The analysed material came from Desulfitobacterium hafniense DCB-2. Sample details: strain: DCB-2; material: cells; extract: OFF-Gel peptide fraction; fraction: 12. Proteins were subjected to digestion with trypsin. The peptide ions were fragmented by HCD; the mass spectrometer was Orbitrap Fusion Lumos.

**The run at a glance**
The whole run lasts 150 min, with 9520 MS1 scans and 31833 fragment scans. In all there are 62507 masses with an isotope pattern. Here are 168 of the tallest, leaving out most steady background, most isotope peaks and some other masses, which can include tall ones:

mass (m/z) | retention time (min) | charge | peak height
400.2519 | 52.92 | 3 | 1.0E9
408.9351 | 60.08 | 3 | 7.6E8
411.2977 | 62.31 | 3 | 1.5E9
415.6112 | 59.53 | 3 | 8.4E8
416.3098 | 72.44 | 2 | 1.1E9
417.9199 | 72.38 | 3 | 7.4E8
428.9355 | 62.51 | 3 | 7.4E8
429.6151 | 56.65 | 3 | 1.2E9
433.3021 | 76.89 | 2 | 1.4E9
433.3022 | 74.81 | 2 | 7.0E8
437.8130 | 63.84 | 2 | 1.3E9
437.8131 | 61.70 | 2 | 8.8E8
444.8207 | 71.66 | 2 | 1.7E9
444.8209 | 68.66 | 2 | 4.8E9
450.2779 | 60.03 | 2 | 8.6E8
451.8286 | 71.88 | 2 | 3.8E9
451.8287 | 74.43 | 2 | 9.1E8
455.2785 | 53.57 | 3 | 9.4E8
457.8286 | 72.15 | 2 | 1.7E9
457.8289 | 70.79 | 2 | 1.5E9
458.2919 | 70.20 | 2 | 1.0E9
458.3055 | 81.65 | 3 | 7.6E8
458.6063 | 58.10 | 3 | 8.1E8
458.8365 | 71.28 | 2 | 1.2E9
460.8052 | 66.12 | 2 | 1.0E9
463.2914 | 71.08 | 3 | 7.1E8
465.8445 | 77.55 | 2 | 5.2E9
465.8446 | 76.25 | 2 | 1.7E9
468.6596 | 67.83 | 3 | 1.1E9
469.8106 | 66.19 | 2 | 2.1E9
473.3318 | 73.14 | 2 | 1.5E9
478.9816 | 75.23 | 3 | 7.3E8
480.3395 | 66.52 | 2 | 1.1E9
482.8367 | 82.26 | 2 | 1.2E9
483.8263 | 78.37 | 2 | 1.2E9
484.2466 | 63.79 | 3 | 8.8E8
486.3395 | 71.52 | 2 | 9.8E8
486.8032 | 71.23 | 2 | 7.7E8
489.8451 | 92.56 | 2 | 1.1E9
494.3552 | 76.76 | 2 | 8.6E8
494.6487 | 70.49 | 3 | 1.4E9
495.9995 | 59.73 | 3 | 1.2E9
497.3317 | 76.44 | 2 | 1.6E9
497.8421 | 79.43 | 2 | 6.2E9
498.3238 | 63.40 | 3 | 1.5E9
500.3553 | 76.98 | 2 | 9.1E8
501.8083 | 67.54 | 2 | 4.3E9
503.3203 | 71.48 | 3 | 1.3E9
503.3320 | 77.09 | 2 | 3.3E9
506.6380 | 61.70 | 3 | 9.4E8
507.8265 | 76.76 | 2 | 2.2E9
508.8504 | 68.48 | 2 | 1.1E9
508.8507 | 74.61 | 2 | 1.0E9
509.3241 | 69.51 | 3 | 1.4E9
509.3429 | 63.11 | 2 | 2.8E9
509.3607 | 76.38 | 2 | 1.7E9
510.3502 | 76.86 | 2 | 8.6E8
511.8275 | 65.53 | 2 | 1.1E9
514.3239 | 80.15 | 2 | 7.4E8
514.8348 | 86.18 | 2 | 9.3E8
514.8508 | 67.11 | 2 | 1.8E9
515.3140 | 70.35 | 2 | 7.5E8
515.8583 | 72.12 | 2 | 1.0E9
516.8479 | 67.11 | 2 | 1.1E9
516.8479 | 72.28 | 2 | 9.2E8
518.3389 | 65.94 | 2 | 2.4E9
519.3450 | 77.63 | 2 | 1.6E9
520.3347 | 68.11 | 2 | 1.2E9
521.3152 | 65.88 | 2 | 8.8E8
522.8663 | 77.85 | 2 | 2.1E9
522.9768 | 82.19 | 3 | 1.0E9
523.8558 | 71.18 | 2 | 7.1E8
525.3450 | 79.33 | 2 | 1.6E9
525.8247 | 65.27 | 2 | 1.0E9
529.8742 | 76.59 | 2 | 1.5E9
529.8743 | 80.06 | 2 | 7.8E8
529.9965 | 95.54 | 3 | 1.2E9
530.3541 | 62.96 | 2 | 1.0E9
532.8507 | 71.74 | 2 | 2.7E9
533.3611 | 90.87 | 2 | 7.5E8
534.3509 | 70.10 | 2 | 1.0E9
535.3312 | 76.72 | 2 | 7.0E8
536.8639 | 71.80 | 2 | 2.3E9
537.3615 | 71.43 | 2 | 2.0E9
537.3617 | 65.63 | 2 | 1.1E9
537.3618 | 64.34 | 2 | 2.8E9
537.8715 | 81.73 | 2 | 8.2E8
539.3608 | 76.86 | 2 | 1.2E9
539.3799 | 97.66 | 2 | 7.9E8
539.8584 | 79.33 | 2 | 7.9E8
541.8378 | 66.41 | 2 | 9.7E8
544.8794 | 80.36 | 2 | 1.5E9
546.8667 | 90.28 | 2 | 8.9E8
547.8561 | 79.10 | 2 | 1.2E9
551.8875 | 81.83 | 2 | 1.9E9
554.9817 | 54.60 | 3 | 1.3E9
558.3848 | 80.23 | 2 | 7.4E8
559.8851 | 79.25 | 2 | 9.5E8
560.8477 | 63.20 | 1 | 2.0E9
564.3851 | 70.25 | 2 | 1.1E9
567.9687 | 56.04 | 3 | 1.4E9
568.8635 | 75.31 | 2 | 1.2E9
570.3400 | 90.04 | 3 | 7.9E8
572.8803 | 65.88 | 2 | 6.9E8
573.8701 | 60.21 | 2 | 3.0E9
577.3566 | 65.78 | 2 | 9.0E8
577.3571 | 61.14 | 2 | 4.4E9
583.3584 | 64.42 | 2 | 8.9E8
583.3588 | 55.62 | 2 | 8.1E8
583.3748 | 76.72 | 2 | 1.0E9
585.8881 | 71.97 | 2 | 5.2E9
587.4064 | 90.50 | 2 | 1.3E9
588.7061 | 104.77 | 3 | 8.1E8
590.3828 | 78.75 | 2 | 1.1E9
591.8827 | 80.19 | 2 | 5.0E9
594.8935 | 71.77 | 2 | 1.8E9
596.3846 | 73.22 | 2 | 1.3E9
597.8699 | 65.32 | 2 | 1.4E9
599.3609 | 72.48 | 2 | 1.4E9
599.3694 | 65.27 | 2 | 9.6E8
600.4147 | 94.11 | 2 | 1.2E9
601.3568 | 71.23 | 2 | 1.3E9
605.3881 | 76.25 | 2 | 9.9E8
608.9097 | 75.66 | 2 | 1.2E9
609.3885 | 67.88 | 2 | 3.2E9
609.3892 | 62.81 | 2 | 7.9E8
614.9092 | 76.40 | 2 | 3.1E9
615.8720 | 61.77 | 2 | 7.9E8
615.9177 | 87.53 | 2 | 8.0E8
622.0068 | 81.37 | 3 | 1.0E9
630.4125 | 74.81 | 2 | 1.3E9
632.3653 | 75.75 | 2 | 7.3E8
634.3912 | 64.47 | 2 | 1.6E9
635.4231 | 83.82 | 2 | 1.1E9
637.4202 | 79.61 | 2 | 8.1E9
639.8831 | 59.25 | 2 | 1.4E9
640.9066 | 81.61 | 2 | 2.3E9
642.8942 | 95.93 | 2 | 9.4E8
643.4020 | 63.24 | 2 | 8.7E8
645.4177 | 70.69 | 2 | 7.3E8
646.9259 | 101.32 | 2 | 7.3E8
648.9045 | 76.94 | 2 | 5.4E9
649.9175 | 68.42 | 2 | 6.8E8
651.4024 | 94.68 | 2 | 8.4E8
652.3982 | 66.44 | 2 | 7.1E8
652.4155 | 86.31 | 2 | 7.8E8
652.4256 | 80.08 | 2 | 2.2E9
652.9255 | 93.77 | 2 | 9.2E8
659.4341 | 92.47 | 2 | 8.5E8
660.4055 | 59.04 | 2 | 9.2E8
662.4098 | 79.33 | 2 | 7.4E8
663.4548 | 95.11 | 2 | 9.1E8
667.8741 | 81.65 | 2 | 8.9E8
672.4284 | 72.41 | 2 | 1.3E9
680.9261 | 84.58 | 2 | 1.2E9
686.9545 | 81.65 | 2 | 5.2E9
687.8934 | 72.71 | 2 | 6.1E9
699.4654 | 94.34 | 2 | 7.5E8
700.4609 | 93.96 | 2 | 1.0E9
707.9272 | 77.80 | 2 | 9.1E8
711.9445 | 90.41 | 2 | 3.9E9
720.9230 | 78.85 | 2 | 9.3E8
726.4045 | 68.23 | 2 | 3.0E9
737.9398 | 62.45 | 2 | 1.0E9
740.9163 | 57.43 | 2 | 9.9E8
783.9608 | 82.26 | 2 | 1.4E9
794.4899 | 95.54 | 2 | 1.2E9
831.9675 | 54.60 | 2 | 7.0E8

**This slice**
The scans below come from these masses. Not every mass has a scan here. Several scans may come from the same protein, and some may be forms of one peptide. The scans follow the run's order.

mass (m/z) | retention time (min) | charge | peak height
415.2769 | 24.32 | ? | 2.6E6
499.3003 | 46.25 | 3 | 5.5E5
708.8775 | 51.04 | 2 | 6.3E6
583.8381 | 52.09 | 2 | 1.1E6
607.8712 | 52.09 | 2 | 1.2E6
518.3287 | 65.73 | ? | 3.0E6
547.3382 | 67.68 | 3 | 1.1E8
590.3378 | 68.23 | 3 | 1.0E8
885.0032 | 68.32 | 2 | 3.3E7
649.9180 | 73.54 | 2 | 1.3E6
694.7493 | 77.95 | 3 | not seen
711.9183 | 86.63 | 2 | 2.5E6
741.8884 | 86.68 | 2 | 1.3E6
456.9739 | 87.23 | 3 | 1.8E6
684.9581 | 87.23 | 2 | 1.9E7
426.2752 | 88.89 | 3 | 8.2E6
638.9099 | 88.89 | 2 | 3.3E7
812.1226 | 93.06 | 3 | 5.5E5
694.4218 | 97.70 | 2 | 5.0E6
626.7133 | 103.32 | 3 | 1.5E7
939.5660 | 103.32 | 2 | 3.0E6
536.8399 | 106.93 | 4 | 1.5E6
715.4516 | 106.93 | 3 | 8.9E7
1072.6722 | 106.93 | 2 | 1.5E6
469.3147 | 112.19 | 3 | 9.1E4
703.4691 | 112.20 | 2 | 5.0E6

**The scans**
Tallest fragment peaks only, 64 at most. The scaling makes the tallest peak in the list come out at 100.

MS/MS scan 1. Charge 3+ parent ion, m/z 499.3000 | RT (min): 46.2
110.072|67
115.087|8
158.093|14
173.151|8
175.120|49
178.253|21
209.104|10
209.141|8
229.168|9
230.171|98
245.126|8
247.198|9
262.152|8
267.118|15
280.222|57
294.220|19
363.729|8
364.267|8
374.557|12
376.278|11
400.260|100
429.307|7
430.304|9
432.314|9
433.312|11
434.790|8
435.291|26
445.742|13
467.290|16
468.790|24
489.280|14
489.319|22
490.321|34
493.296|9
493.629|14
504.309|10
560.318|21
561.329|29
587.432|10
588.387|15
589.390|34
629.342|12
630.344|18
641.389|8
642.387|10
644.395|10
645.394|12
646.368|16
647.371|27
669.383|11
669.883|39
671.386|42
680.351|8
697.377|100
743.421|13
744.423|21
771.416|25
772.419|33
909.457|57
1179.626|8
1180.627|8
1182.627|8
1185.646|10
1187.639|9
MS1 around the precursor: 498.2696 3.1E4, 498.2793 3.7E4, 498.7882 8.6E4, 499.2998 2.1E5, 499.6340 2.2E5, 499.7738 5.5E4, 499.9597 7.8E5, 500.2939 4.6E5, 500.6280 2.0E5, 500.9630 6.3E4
Suggested sequence: (tmt)-K(tmt)PDHANISR, very high, 99%
From: AAA ATPase (Dhaf_0648, B8FVS7)
Fragment ions: imm(H) = 110.072, y1-17 = 158.093, y1 = 175.120, internal HA = 209.104, cleaved tag = 230.171, y2-17 = 245.126, y2 = 262.152, b1^2 = 294.220, b3^2 = 400.260, b4^2 = 468.790, y4 = 489.280, p-18^3 = 493.296, p-18^3+i = 493.629, b5^2 = 504.309, y5 = 560.318, b6^2 = 561.329, b1 = 587.432, y6-17 = 680.351, y6 = 697.377, y8 = 909.457

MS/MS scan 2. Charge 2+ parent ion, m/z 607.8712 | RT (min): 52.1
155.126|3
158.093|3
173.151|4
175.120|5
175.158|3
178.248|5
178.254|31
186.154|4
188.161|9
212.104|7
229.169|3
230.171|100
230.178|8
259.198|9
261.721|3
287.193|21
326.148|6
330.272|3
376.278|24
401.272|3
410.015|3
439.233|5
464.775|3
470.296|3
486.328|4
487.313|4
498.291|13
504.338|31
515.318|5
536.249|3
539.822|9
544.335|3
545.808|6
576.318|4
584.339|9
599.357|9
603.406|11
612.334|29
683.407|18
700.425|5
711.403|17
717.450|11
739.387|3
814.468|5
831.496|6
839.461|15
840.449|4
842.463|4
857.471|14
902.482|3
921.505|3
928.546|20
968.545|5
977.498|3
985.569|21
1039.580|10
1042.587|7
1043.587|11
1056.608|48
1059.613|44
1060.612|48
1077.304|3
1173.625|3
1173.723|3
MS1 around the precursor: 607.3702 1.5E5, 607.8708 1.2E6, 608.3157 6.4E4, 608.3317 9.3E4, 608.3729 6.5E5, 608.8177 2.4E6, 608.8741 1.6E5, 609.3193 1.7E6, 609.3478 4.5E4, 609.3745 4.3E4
Suggested sequence: (tmt)-GPNNVQK(tmt), very high, 99%
From: AAA ATPase (Dhaf_0648, B8FVS7)
Fragment ions: cleaved tag = 230.171, a1 = 259.198, b1 = 287.193, internal PNN = 326.148, y1 = 376.278, y6^2 = 464.775, a3 = 470.296, y2-18 = 486.328, y2-17 = 487.313, b3 = 498.291, y2 = 504.338, a4 = 584.339, p-17^2 = 599.357, y3 = 603.406, b4 = 612.334, a5 = 683.407, y4-17 = 700.425, b5 = 711.403, y4 = 717.450, y5-17 = 814.468, y5 = 831.496, b6 = 839.461, y6 = 928.546

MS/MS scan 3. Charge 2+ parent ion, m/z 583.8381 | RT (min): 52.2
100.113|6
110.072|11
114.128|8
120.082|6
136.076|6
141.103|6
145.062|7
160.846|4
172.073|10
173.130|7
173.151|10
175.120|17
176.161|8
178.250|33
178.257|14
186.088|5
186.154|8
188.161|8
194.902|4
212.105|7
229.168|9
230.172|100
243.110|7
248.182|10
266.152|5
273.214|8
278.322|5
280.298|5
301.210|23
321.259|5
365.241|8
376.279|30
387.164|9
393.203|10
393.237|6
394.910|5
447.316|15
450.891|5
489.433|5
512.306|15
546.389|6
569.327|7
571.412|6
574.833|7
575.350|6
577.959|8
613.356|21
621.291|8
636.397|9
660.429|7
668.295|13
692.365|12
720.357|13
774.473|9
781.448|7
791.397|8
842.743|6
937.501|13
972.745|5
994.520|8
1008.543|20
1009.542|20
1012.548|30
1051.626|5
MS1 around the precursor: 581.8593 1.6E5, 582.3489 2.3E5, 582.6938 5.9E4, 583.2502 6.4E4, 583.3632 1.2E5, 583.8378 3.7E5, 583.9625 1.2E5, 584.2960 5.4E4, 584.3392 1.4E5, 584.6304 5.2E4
Suggested sequence: (tmt)-M(diox)NGGVAK(tmt), high, 90%
From: Formate--tetrahydrofolate ligase 1 (fhs1, Q251P8)
Fragment ions: cleaved tag = 230.172, y1 = 376.279, b1 = 393.203, y2 = 447.316, y3 = 546.389, p-18^2 = 574.833, b4 = 621.291, y5 = 660.429, a5 = 692.365, b5 = 720.357, y6 = 774.473, b6 = 791.397

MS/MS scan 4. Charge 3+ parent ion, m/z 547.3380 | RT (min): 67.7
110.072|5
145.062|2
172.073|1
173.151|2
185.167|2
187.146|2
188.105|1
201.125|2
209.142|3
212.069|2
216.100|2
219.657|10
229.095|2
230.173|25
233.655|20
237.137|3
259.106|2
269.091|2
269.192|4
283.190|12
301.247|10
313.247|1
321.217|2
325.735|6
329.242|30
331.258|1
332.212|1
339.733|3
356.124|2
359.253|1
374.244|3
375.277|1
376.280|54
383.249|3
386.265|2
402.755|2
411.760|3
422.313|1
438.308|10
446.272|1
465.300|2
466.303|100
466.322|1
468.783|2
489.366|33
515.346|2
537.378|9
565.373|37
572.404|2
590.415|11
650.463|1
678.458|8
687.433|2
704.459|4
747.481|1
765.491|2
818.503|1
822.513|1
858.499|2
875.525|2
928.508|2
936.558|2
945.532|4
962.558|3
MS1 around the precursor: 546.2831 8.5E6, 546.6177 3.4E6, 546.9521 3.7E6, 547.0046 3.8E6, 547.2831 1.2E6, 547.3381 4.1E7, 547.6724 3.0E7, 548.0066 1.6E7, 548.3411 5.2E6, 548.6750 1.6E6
Suggested sequence: (tmt)-VHVISGNNTLK(tmt), very high, 99%
From: AAA ATPase (Dhaf_0648, B8FVS7)
Fragment ions: imm(H) = 110.072, internal SG = 145.062, internal GN = 172.073, internal NT-28 = 188.105, internal IS = 201.125, internal HV-28 = 209.142, internal NT = 216.100, internal NN = 229.095, cleaved tag = 230.173, b2^2 = 233.655, internal HV = 237.137, internal SGN = 259.106, b3^2 = 283.190, a1 = 301.247, b1 = 329.242, b4^2 = 339.733, y1-17 = 359.253, b5-18^2 = 374.244, y1 = 376.280, b5^2 = 383.249, b6-18^2 = 402.755, b6^2 = 411.760, a2 = 438.308, b2 = 466.303, b7^2 = 468.783, y2 = 489.366, a3 = 537.378, b3 = 565.373, y3-18 = 572.404, y3 = 590.415, a4 = 650.463, b4 = 678.458, y4-17 = 687.433, y4 = 704.459, b5-18 = 747.481, b5 = 765.491, y5 = 818.503, b6 = 822.513, y6-17 = 858.499, y6 = 875.525, b7 = 936.558, y7-17 = 945.532, y7 = 962.558

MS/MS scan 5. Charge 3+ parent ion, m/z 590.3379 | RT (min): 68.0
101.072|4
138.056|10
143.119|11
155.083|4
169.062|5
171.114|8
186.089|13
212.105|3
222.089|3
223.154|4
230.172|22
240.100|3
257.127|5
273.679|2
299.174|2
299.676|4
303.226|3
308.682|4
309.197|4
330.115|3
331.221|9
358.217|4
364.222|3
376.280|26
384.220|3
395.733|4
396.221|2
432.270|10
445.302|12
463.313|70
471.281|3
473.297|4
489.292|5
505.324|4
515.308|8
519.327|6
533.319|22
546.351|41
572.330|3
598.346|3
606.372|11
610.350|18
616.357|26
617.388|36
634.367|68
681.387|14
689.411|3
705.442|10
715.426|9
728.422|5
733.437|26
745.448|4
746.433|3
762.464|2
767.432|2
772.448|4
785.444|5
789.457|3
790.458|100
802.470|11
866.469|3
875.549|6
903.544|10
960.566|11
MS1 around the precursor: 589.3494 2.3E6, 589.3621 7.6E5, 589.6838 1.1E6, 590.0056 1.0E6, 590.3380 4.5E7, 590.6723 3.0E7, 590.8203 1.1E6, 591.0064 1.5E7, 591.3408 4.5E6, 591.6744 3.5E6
Suggested sequence: (tmt)-TTTTVGLGQAM(ox)SK(tmt), very high, 99%
From: Formate--tetrahydrofolate ligase 1 (fhs1, Q251P8)
Fragment ions: imm(Q) = 101.072, internal GL-28 = 143.119, internal GL = 171.114, internal GQ = 186.089, y2-18^2 = 223.154, cleaved tag = 230.172, internal GQA = 257.127, internal LGQ = 299.174, a1 = 303.226, b1 = 331.221, y1 = 376.280, y5-18^2 = 396.221, b2 = 432.270, y2-18 = 445.302, y2 = 463.313, a3 = 505.324, b3-18 = 515.308, b3 = 533.319, y3-64 = 546.351, a4 = 606.372, y3 = 610.350, b4-18 = 616.357, y4-64 = 617.388, b4 = 634.367, y4 = 681.387, a5 = 705.442, b5-18 = 715.426, b5 = 733.437, y5-64 = 745.448, a6 = 762.464, b6-18 = 772.448, b6 = 790.458, y6-64 = 802.470, y6 = 866.469, a7 = 875.549, b7 = 903.544, b8 = 960.566

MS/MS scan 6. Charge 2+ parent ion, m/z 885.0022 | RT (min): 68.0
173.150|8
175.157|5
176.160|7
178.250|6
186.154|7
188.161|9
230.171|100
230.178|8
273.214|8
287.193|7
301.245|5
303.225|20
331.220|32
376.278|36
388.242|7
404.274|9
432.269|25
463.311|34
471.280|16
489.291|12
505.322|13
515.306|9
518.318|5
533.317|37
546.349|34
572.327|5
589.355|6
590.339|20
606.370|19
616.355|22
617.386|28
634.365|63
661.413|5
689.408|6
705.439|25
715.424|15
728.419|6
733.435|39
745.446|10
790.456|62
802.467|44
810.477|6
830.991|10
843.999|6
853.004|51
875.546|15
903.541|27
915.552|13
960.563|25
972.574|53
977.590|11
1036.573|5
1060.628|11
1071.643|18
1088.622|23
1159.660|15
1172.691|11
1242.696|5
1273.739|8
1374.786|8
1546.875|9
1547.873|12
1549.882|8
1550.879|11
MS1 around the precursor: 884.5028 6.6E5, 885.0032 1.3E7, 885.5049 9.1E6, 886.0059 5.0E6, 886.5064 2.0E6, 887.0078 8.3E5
Same neutral mass as scan 5, in a different charge state and at about the same time. Shared peaks include that scan's b3, b4, b5, b6, b7, b8, y1 and y2.
Suggested sequence: (tmt)-TTTTVGLGQAM(ox)SK(tmt), very high, 99%
From: Formate--tetrahydrofolate ligase 1 (fhs1, Q251P8)
Fragment ions: cleaved tag = 230.171, a1 = 303.225, b1 = 331.220, y1 = 376.278, a2 = 404.274, b2 = 432.269, y2 = 463.311, a3 = 505.322, b3-18 = 515.306, b3 = 533.317, y3-64 = 546.349, a4 = 606.370, b4-18 = 616.355, y4-64 = 617.386, b4 = 634.365, a5 = 705.439, b5-18 = 715.424, b5 = 733.435, y5-64 = 745.446, b6 = 790.456, y6-64 = 802.467, p-64^2 = 853.004, a7 = 875.546, b7 = 903.541, y7-64 = 915.552, b8 = 960.563, y8-64 = 972.574, y8 = 1036.573, a9 = 1060.628, y9-64 = 1071.643, b9 = 1088.622, b10 = 1159.660, y10-64 = 1172.691, b11-64 = 1242.696, y11-64 = 1273.739, y12-64 = 1374.786

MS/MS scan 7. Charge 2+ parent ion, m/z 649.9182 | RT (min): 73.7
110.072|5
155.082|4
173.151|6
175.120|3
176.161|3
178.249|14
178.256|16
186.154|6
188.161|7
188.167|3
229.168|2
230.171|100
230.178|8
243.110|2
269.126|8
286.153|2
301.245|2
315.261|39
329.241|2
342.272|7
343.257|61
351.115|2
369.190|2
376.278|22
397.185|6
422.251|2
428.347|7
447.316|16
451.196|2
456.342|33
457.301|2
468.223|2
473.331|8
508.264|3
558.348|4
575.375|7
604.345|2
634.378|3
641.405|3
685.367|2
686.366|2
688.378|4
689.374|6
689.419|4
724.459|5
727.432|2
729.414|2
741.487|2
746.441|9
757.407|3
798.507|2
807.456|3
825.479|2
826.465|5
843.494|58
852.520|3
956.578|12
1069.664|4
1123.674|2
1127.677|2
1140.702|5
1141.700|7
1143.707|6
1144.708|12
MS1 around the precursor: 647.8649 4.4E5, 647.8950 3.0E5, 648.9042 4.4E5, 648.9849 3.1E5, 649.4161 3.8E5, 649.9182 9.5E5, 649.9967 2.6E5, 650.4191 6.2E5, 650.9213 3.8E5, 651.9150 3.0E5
Suggested sequence: (tmt)-LLPGNQAK(tmt), very high, 99%
From: AAA ATPase (Dhaf_0648, B8FVS7)
Fragment ions: internal PG = 155.082, cleaved tag = 230.171, internal NQ = 243.110, internal PGN = 269.126, a1 = 315.261, b1 = 343.257, y1 = 376.278, internal PGNQ = 397.185, y6^2 = 422.251, a2 = 428.347, y2 = 447.316, b2 = 456.342, internal PGNQA = 468.223, y3-17 = 558.348, y3 = 575.375, p-17^2 = 641.405, y4 = 689.419, b5 = 724.459, y5-17 = 729.414, y5 = 746.441, y6-17 = 826.465, y6 = 843.494, b6 = 852.520, y7 = 956.578

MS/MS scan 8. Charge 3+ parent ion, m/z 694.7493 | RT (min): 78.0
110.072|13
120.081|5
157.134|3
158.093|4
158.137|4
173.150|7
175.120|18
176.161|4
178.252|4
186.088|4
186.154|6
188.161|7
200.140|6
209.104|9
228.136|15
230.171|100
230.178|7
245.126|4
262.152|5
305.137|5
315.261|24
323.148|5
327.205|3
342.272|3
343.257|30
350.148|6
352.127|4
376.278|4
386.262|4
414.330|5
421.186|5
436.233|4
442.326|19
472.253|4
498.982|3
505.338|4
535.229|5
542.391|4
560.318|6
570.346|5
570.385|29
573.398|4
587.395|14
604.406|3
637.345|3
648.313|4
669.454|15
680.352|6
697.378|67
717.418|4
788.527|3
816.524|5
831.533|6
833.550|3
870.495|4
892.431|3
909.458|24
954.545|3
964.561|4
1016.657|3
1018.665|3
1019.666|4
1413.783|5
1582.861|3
Compared with scan 1, this peptide measures about 586.35 Da heavier. Recurring here: that scan's y1, y2, y5, y6 and y8. Shifted by that mass, divided by the ion's charge: that scan's b1^2 to 587.395 (b6^2 here).
Suggested sequence: (tmt)-IVQVFK(tmt)PDHANISR, very high, 99%
From: AAA ATPase (Dhaf_0648, B8FVS7)
Fragment ions: imm(H) = 110.072, imm(F) = 120.081, y1-17 = 158.093, y1 = 175.120, internal AN = 186.088, internal VQ-28 = 200.140, internal HA = 209.104, internal VQ = 228.136, cleaved tag = 230.171, y2-17 = 245.126, y2 = 262.152, a1 = 315.261, internal HAN = 323.148, internal VQV = 327.205, b1 = 343.257, internal PDH = 350.148, a2 = 414.330, internal PDHA = 421.186, internal HANI = 436.233, b2 = 442.326, y4-17 = 472.253, internal FK(tmt) = 505.338, internal PDHAN = 535.229, a3 = 542.391, y5 = 560.318, internal K(tmt)PD = 570.346, b3 = 570.385, b6^2 = 587.395, internal VFK(tmt) = 604.406, internal PDHANI = 648.313, b4 = 669.454, y6-17 = 680.352, y6 = 697.378, internal FK(tmt)PD = 717.418, a5 = 788.527, b5 = 816.524, y13^2 = 870.495, y8-17 = 892.431, y8 = 909.458, y10 = 1413.783

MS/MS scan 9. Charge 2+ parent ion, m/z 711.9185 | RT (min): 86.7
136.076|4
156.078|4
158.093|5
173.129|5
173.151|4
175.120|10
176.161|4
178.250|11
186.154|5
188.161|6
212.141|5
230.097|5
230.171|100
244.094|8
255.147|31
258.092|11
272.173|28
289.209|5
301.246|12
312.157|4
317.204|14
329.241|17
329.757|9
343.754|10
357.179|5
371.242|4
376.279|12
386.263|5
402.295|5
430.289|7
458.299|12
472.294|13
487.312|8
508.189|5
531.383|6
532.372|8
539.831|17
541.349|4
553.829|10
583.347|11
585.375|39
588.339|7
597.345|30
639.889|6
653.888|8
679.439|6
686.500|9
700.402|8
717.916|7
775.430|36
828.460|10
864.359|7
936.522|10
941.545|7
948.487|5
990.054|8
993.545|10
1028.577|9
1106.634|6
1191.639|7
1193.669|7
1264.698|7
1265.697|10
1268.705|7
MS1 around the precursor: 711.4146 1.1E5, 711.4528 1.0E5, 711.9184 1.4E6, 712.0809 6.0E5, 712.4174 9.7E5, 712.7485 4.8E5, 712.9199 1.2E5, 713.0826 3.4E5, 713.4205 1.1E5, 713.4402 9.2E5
Suggested sequence: (tmt)-SLGPC(cam)FGVK(tmt), high, 90%
From: Formate--tetrahydrofolate ligase 1 (fhs1, Q251P8)
Fragment ions: cleaved tag = 230.171, a1 = 289.209, b1 = 317.204, y1 = 376.279, a2 = 402.295, b2 = 430.289, b3 = 487.312, y3 = 532.372, y4 = 679.439, y6 = 936.522, b7 = 948.487, y7 = 993.545, y8 = 1106.634

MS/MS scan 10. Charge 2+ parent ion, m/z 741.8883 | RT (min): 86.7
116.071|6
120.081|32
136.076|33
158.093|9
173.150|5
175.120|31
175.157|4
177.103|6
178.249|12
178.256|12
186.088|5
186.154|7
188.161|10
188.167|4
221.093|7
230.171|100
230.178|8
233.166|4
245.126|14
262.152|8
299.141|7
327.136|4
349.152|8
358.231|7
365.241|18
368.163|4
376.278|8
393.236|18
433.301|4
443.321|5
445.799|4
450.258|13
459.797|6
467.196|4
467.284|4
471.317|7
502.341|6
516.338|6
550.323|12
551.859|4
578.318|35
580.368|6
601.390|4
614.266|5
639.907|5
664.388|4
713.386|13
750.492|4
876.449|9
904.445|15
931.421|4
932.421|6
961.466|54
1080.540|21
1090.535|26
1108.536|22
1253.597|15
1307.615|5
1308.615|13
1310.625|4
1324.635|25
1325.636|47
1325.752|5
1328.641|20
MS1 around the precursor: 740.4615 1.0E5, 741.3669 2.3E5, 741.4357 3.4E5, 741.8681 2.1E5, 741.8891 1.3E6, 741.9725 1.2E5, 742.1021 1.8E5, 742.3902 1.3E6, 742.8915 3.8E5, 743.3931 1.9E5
Suggested sequence: (tmt)-YGQYYGFISR, very high, 99%
From: Abortive phage infection protein C-terminal domain-containing protein (Dhaf_2826, B8FXD1)
Fragment ions: imm(F) = 120.081, imm(Y) = 136.076, y1-17 = 158.093, y1 = 175.120, internal GQ = 186.088, internal YG = 221.093, cleaved tag = 230.171, y2-17 = 245.126, y2 = 262.152, internal YY-28 = 299.141, internal YY = 327.136, internal GQY = 349.152, a1 = 365.241, internal YGF = 368.163, b1 = 393.236, b2 = 450.258, a3 = 550.323, b3 = 578.318, a5 = 876.449, b5 = 904.445, b6 = 961.466, a7 = 1080.540, y9 = 1090.535, b7 = 1108.536

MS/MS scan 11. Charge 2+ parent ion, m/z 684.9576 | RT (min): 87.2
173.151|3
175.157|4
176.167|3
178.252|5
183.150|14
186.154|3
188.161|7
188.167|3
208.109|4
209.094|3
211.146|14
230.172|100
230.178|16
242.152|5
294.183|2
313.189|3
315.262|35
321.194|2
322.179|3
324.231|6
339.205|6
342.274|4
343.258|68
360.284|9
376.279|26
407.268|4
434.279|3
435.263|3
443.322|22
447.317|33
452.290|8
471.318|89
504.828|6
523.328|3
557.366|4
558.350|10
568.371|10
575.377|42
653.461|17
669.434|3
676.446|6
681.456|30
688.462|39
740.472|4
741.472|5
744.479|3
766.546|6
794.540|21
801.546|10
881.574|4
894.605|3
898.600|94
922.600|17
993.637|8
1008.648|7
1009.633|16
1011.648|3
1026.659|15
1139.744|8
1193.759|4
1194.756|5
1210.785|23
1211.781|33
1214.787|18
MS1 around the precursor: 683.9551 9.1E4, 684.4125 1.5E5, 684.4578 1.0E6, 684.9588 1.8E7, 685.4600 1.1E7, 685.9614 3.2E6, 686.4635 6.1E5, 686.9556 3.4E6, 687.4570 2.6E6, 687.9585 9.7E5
Suggested sequence: (tmt)-LQPIIQAK(tmt), very high, 99%
From: Abortive phage infection protein C-terminal domain-containing protein (Dhaf_2826, B8FXD1)
Fragment ions: internal PI-28 = 183.150, internal PI = 211.146, cleaved tag = 230.172, internal IQ = 242.152, internal IQA = 313.189, a1 = 315.262, internal PII = 324.231, internal QPI = 339.205, b1 = 343.258, y1 = 376.279, a2 = 443.322, y2 = 447.317, internal QPII = 452.290, b2 = 471.318, internal PIIQA = 523.328, y3-18 = 557.366, y3-17 = 558.350, b3 = 568.371, y3 = 575.377, a4 = 653.461, p-17^2 = 676.446, b4 = 681.456, y4 = 688.462, a5 = 766.546, b5 = 794.540, y5 = 801.546, y6-17 = 881.574, a6 = 894.605, y6 = 898.600, b6 = 922.600, b7 = 993.637, y7-17 = 1009.633, y7 = 1026.659

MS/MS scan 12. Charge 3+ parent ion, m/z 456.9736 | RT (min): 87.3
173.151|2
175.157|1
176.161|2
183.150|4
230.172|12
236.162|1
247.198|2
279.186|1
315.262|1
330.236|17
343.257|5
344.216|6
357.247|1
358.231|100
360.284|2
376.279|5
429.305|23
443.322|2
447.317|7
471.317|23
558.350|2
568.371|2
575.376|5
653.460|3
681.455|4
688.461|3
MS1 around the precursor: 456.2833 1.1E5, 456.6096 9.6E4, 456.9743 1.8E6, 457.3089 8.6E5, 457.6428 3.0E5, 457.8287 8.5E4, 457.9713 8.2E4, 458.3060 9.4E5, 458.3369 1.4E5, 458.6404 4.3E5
Same neutral mass as scan 11, in a different charge state and at about the same time. The peaks in common include scan 11's b1, b2, b3, b4, y1, y2, y3 and y4.
Suggested sequence: (tmt)-LQPIIQAK(tmt), very high, 99%
From: Abortive phage infection protein C-terminal domain-containing protein (Dhaf_2826, B8FXD1)
Fragment ions: cleaved tag = 230.172, a1 = 315.262, b1 = 343.257, y1 = 376.279, y2-18 = 429.305, a2 = 443.322, y2 = 447.317, b2 = 471.317, y3-17 = 558.350, b3 = 568.371, y3 = 575.376, a4 = 653.460, b4 = 681.455, y4 = 688.461

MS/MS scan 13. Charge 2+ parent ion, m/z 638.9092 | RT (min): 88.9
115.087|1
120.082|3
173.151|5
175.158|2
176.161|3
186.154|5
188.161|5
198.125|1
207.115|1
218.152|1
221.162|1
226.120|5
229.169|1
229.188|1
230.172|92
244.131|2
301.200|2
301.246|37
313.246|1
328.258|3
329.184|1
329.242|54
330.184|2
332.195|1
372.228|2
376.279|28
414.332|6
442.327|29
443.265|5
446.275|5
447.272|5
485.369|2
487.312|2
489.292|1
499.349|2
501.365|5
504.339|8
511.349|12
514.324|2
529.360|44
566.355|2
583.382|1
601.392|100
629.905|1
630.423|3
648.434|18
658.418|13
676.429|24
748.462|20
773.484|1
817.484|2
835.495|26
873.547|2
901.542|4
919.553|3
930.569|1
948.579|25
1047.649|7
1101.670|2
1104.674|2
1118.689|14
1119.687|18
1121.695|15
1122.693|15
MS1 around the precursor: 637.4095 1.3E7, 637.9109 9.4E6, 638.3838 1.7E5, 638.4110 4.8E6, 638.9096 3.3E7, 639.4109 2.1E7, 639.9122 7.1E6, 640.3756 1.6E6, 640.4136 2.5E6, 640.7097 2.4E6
Suggested sequence: (tmt)-VISFPQK(tmt), very high, 99%
From: AAA ATPase (Dhaf_0648, B8FVS7)
Fragment ions: imm(F) = 120.082, internal PQ-28 = 198.125, internal PQ = 226.120, cleaved tag = 230.172, a1 = 301.246, b1 = 329.242, y1 = 376.279, a2 = 414.332, b2 = 442.327, y2-17 = 487.312, a3 = 501.365, y2 = 504.339, b3-18 = 511.349, b3 = 529.360, y3-18 = 583.382, y3 = 601.392, p-18^2 = 629.905, a4 = 648.434, b4-18 = 658.418, b4 = 676.429, y4 = 748.462, b5 = 773.484, y5-18 = 817.484, y5 = 835.495, a6 = 873.547, b6 = 901.542, y6-18 = 930.569, y6 = 948.579

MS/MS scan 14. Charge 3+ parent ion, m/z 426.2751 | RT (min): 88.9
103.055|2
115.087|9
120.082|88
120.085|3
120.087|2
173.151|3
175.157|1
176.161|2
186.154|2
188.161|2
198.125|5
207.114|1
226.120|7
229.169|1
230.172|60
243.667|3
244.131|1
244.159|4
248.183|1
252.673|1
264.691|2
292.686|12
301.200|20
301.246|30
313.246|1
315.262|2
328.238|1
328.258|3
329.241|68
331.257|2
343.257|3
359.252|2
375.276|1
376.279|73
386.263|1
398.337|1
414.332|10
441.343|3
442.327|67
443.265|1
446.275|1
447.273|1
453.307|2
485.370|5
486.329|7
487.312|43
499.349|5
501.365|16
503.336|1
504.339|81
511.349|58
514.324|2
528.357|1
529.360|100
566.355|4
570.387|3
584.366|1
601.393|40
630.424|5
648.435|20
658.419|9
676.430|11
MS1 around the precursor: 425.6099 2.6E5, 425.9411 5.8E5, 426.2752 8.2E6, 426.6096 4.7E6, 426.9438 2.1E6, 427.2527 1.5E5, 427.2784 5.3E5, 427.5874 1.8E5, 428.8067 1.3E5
Same neutral mass as scan 13, in a different charge state and at about the same time. Shared peaks include that scan's b1, b2, b3, b4, y1, y2 and y3.
Suggested sequence: (tmt)-VISFPQK(tmt), high, 95%
From: AAA ATPase (Dhaf_0648, B8FVS7)
Fragment ions: imm(F) = 120.082, internal PQ-28 = 198.125, internal PQ = 226.120, cleaved tag = 230.172, y2-17^2 = 244.159, y2^2 = 252.673, y3-17^2 = 292.686, y3^2 = 301.200, a1 = 301.246, b1 = 329.241, y1-17 = 359.252, y1 = 376.279, a2 = 414.332, b2 = 442.327, y2-18 = 486.329, y2-17 = 487.312, a3 = 501.365, y2 = 504.339, b3-18 = 511.349, b3 = 529.360, y3-17 = 584.366, y3 = 601.393, a4 = 648.435, b4-18 = 658.419, b4 = 676.430

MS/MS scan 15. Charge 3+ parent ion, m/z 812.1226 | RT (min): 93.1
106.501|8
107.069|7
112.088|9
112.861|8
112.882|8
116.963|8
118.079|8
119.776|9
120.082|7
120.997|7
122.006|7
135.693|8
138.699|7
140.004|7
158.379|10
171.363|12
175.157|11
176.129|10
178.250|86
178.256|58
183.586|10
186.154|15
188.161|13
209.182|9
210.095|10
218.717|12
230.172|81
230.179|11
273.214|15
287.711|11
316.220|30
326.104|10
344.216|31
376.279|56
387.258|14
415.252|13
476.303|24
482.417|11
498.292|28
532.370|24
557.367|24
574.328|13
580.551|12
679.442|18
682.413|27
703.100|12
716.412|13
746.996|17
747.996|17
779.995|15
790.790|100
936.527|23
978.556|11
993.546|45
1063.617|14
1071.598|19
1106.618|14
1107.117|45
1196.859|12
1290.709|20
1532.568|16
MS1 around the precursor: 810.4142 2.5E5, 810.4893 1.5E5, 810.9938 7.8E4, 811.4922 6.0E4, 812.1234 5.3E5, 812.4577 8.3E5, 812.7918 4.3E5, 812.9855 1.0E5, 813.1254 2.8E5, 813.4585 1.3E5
Compared with scan 9, the neutral mass is about 1011.52 Da heavier. The peaks in common include scan 9's y1, y3, y4, y6, y7 and y8.
Suggested sequence: (tmt)-NAM(ox)IALREPSLGPC(cam)FGVK(tmt), very high, 99%
From: Formate--tetrahydrofolate ligase 1 (fhs1, Q251P8)
Fragment ions: imm(R-17) = 112.088, imm(F) = 120.082, cleaved tag = 230.172, a1 = 316.220, b1 = 344.216, y1 = 376.279, a2 = 387.258, b2 = 415.252, b3-64 = 498.292, y3 = 532.370, y4 = 679.442, b5-64 = 682.413, p-64^3 = 790.790, y6 = 936.527, y7 = 993.546, y8 = 1106.618, y10 = 1290.709

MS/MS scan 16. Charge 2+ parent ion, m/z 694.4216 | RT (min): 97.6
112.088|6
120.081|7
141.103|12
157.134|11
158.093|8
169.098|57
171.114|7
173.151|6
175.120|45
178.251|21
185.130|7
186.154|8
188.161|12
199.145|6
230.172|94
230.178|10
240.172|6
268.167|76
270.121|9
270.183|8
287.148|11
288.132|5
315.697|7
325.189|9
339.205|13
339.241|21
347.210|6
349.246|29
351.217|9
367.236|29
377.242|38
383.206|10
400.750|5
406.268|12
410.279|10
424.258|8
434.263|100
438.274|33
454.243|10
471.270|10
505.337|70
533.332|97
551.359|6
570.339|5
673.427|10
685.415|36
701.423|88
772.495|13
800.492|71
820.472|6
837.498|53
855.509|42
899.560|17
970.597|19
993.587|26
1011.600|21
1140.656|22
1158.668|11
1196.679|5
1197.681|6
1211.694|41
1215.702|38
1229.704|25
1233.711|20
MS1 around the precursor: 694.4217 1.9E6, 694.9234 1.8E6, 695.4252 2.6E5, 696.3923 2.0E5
Suggested sequence: none found

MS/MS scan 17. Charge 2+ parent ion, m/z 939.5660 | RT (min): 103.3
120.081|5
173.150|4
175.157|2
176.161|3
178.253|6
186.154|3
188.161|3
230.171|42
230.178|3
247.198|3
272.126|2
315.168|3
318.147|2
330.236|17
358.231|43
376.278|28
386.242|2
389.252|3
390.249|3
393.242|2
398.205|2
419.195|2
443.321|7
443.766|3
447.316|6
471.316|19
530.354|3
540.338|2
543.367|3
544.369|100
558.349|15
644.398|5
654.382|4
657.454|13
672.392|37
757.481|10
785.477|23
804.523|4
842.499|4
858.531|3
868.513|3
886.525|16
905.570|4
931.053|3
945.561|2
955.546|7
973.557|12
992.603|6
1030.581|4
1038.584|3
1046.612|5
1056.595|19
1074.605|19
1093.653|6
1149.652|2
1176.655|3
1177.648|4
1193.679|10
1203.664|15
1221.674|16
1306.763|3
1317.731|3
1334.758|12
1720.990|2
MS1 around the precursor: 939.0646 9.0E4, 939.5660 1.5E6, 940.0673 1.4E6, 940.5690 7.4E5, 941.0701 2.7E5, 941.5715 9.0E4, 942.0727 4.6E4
Suggested sequence: (tmt)-QLSNLTSTFIPAK(tmt), very high, 99%
From: AAA ATPase (Dhaf_0648, B8FVS7)
Fragment ions: imm(F) = 120.081, cleaved tag = 230.171, internal LSN = 315.168, a1 = 330.236, b1 = 358.231, y1 = 376.278, a2 = 443.321, y2 = 447.316, b2 = 471.316, a3 = 530.354, b3-18 = 540.338, y3 = 544.369, b3 = 558.349, a4 = 644.398, b4-18 = 654.382, y4 = 657.454, b4 = 672.392, a5 = 757.481, b5 = 785.477, y5 = 804.523, a6 = 858.531, b6-18 = 868.513, b6 = 886.525, y6 = 905.570, p-17^2 = 931.053, a7 = 945.561, b7-18 = 955.546, b7 = 973.557, y7 = 992.603, a8 = 1046.612, b8-18 = 1056.595, b8 = 1074.605, y8 = 1093.653, a9 = 1193.679, b9-18 = 1203.664, b9 = 1221.674, a10 = 1306.763, b10-17 = 1317.731, b10 = 1334.758

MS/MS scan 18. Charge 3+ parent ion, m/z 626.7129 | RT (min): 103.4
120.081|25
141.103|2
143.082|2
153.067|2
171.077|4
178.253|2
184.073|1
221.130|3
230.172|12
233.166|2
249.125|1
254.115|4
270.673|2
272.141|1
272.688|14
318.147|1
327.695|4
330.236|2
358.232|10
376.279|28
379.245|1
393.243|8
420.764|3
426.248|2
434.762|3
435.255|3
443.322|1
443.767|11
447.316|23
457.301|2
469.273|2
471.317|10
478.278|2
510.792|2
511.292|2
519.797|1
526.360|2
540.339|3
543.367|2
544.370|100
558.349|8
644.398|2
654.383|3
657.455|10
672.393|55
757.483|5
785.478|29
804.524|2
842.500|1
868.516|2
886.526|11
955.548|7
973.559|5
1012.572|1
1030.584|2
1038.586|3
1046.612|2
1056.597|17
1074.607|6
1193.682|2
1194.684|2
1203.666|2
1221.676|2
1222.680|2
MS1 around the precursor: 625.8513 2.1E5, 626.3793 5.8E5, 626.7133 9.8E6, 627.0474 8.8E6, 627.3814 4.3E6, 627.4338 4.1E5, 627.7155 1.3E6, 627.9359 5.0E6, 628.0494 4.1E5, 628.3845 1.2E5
The same neutral mass as scan 17, at another charge and at about the same time. The peaks in common include scan 17's b7, b8, b9, y1, y2, y3, y4 and y5.
Suggested sequence: (tmt)-QLSNLTSTFIPAK(tmt), very high, 99%
From: AAA ATPase (Dhaf_0648, B8FVS7)
Fragment ions: imm(F) = 120.081, internal TF-28 = 221.130, cleaved tag = 230.172, internal TF = 249.125, y3^2 = 272.688, a1 = 330.236, b1 = 358.232, y1 = 376.279, a2 = 443.322, y2 = 447.316, b2 = 471.317, y3-18 = 526.360, b3-18 = 540.339, y3 = 544.370, b3 = 558.349, a4 = 644.398, b4-18 = 654.383, y4 = 657.455, b4 = 672.393, a5 = 757.483, b5 = 785.478, y5 = 804.524, b6-18 = 868.516, b6 = 886.526, b7-18 = 955.548, b7 = 973.559, a8 = 1046.612, b8-18 = 1056.597, b8 = 1074.607, a9 = 1193.682, a9+i = 1194.684, b9-18 = 1203.666, b9 = 1221.676, b9+i = 1222.680

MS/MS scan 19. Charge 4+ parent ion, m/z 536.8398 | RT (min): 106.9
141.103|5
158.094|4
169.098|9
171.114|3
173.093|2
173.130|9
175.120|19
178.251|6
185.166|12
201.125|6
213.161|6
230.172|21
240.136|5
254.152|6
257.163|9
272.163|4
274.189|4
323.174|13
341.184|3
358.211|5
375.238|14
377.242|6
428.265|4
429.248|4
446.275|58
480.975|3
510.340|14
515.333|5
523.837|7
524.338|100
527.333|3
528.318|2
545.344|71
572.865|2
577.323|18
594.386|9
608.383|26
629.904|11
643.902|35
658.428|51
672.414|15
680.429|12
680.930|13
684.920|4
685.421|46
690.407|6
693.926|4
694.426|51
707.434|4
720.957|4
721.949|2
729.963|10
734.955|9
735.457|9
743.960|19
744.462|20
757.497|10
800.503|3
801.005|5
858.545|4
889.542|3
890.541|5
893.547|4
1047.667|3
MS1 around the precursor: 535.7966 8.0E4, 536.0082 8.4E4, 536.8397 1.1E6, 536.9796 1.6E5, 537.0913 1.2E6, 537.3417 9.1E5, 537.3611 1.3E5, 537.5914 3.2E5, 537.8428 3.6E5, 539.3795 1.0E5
Suggested sequence: (tmt)-FAELK(tmt)PAATVIVATVR, very high, 99%
From: Formate--tetrahydrofolate ligase 1 (fhs1, Q251P8)
Fragment ions: internal PA-28 = 141.103, y1-17 = 158.094, internal PA = 169.098, internal VA = 171.114, internal AT = 173.093, internal TV-28 = 173.130, y1 = 175.120, internal VI-28 = 185.166, internal TV = 201.125, internal VI = 213.161, cleaved tag = 230.172, internal PAA = 240.136, internal ATV-18 = 254.152, y2-17 = 257.163, internal ATV = 272.163, y2 = 274.189, internal PAAT = 341.184, y3-17 = 358.211, y3 = 375.238, b1 = 377.242, y4-18 = 428.265, y4-17 = 429.248, y4 = 446.275, b5-18^2 = 515.333, b5^2 = 524.338, y5-18 = 527.333, y5-17 = 528.318, y5 = 545.344, b6^2 = 572.865, b3 = 577.323, b7^2 = 608.383, b8^2 = 643.902, y6 = 658.428, b9-18^2 = 685.421, b4 = 690.407, b9^2 = 694.426, b10-18^2 = 734.955, b10-18^2+i = 735.457, b10^2 = 743.960, b10^2+i = 744.462, y7 = 757.497, b11^2 = 800.503, b11^2+i = 801.005, y8 = 858.545, b5 = 1047.667

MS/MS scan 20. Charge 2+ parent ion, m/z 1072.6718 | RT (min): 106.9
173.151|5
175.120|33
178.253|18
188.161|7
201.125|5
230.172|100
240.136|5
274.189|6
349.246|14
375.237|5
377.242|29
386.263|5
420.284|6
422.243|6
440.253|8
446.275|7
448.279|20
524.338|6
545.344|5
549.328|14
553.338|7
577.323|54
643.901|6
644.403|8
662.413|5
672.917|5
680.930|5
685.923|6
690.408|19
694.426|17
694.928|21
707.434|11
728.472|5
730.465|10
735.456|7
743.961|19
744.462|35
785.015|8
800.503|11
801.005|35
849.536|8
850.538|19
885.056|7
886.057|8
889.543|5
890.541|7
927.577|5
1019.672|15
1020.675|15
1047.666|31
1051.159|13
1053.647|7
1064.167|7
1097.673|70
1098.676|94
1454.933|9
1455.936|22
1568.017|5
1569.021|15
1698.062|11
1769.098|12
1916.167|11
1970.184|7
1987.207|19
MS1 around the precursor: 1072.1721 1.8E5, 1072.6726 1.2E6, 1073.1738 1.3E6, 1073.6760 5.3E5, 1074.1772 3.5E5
Same neutral mass as scan 19, at another charge and at about the same time. The peaks in common include scan 19's b9^2, b10^2, b11^2, y1, y2, y3, y4 and y5.
Suggested sequence: (tmt)-FAELK(tmt)PAATVIVATVR, very high, 99%
From: Formate--tetrahydrofolate ligase 1 (fhs1, Q251P8)
Fragment ions: y1 = 175.120, cleaved tag = 230.172, internal PAA = 240.136, y2 = 274.189, a1 = 349.246, y3 = 375.237, b1 = 377.242, a2 = 420.284, internal PAATV = 440.253, y4 = 446.275, b2 = 448.279, y5 = 545.344, a3 = 549.328, internal PAATVI = 553.338, b3 = 577.323, b8^2 = 643.901, b8^2+i = 644.403, a4 = 662.413, b4 = 690.408, b9^2 = 694.426, b9^2+i = 694.928, b10^2 = 743.961, b11^2 = 800.503, a5 = 1019.672, a5+i = 1020.675, b5 = 1047.666, p-17^2 = 1064.167, y11 = 1097.673, y11+i = 1098.676, y12 = 1454.933, y13 = 1568.017

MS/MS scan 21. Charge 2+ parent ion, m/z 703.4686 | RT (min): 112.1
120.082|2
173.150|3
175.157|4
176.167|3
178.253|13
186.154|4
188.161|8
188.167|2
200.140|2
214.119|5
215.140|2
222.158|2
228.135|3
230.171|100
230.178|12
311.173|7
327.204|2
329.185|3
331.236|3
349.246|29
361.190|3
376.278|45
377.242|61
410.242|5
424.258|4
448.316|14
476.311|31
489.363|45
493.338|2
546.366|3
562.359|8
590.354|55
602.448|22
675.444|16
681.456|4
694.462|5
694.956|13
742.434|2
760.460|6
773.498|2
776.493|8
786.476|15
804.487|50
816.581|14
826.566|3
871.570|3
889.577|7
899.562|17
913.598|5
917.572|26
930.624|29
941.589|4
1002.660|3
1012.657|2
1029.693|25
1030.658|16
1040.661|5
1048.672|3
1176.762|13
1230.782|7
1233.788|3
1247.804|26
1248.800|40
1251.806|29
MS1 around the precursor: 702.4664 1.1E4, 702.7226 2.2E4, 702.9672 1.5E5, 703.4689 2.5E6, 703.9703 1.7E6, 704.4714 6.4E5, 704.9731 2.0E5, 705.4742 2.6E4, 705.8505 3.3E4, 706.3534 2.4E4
Suggested sequence: (tmt)-FVNLTILK(tmt), very high, 99%
From: Abortive phage infection protein C-terminal domain-containing protein (Dhaf_2826, B8FXD1)
Fragment ions: imm(F) = 120.082, internal NL-28 = 200.140, internal VN = 214.119, internal LT = 215.140, internal NL = 228.135, cleaved tag = 230.171, internal NLT-18 = 311.173, internal VNL = 327.204, internal NLT = 329.185, a1 = 349.246, y1 = 376.278, b1 = 377.242, a2 = 448.316, b2 = 476.311, y2 = 489.363, a3 = 562.359, b3 = 590.354, y3 = 602.448, p-18^2 = 694.462, p-17^2 = 694.956, a5 = 776.493, b5-18 = 786.476, b5 = 804.487, y5 = 816.581, a6 = 889.577, b6-18 = 899.562, y6-17 = 913.598, b6 = 917.572, y6 = 930.624, a7 = 1002.660, y7 = 1029.693, b7 = 1030.658

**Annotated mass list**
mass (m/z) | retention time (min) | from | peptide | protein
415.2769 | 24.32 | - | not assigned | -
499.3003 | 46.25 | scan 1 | (tmt)-K(tmt)PDHANISR | AAA ATPase (B8FVS7)
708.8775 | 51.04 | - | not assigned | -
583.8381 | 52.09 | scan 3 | (tmt)-M(diox)NGGVAK(tmt) | fhs1
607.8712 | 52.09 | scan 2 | (tmt)-GPNNVQK(tmt) | AAA ATPase (B8FVS7)
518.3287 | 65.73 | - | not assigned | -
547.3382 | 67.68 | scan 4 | (tmt)-VHVISGNNTLK(tmt) | AAA ATPase (B8FVS7)
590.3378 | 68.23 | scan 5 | (tmt)-TTTTVGLGQAM(ox)SK(tmt) | fhs1
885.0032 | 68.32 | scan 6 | (tmt)-TTTTVGLGQAM(ox)SK(tmt) | fhs1
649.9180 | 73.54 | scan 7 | (tmt)-LLPGNQAK(tmt) | AAA ATPase (B8FVS7)
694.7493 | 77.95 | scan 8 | (tmt)-IVQVFK(tmt)PDHANISR | AAA ATPase (B8FVS7)
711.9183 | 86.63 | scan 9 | (tmt)-SLGPC(cam)FGVK(tmt) | fhs1
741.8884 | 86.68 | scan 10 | (tmt)-YGQYYGFISR | Abortive phage infection protein C-terminal domain-containing protein (B8FXD1)
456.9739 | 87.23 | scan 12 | (tmt)-LQPIIQAK(tmt) | Abortive phage infection protein C-terminal domain-containing protein (B8FXD1)
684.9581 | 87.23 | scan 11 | (tmt)-LQPIIQAK(tmt) | Abortive phage infection protein C-terminal domain-containing protein (B8FXD1)
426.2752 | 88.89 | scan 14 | (tmt)-VISFPQK(tmt) | AAA ATPase (B8FVS7)
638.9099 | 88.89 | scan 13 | (tmt)-VISFPQK(tmt) | AAA ATPase (B8FVS7)
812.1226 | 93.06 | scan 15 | (tmt)-NAM(ox)IALREPSLGPC(cam)FGVK(tmt) | fhs1
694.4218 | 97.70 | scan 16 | not assigned | -
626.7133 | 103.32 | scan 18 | (tmt)-QLSNLTSTFIPAK(tmt) | AAA ATPase (B8FVS7)
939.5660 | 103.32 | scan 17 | (tmt)-QLSNLTSTFIPAK(tmt) | AAA ATPase (B8FVS7)
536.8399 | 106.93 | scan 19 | (tmt)-FAELK(tmt)PAATVIVATVR | fhs1
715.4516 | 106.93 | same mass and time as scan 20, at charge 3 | (tmt)-FAELK(tmt)PAATVIVATVR | fhs1
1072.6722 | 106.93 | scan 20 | (tmt)-FAELK(tmt)PAATVIVATVR | fhs1
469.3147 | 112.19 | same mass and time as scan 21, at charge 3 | (tmt)-FVNLTILK(tmt) | Abortive phage infection protein C-terminal domain-containing protein (B8FXD1)
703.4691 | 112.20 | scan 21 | (tmt)-FVNLTILK(tmt) | Abortive phage infection protein C-terminal domain-containing protein (B8FXD1)

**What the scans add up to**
- Scans 1, 2, 4, 7, 8, 13, 14, 17 and 18: 7 peptides of AAA ATPase (Dhaf_0648, B8FVS7). These scans cover residues 56-76, 89-99, 122-134, 172-178 and 202-209 of its 340 residues.
- Scans 3, 5, 6, 9, 15, 19 and 20: 5 peptides of Formate--tetrahydrofolate ligase 1 (fhs1, Q251P8). These scans cover residues 72-84, 88-105, 317-332 and 336-342 of its 556 residues.
- Scans 10, 11, 12 and 21: 3 peptides of Abortive phage infection protein C-terminal domain-containing protein (Dhaf_2826, B8FXD1). These scans cover residues 3-10, 31-38 and 602-611 of its 659 residues.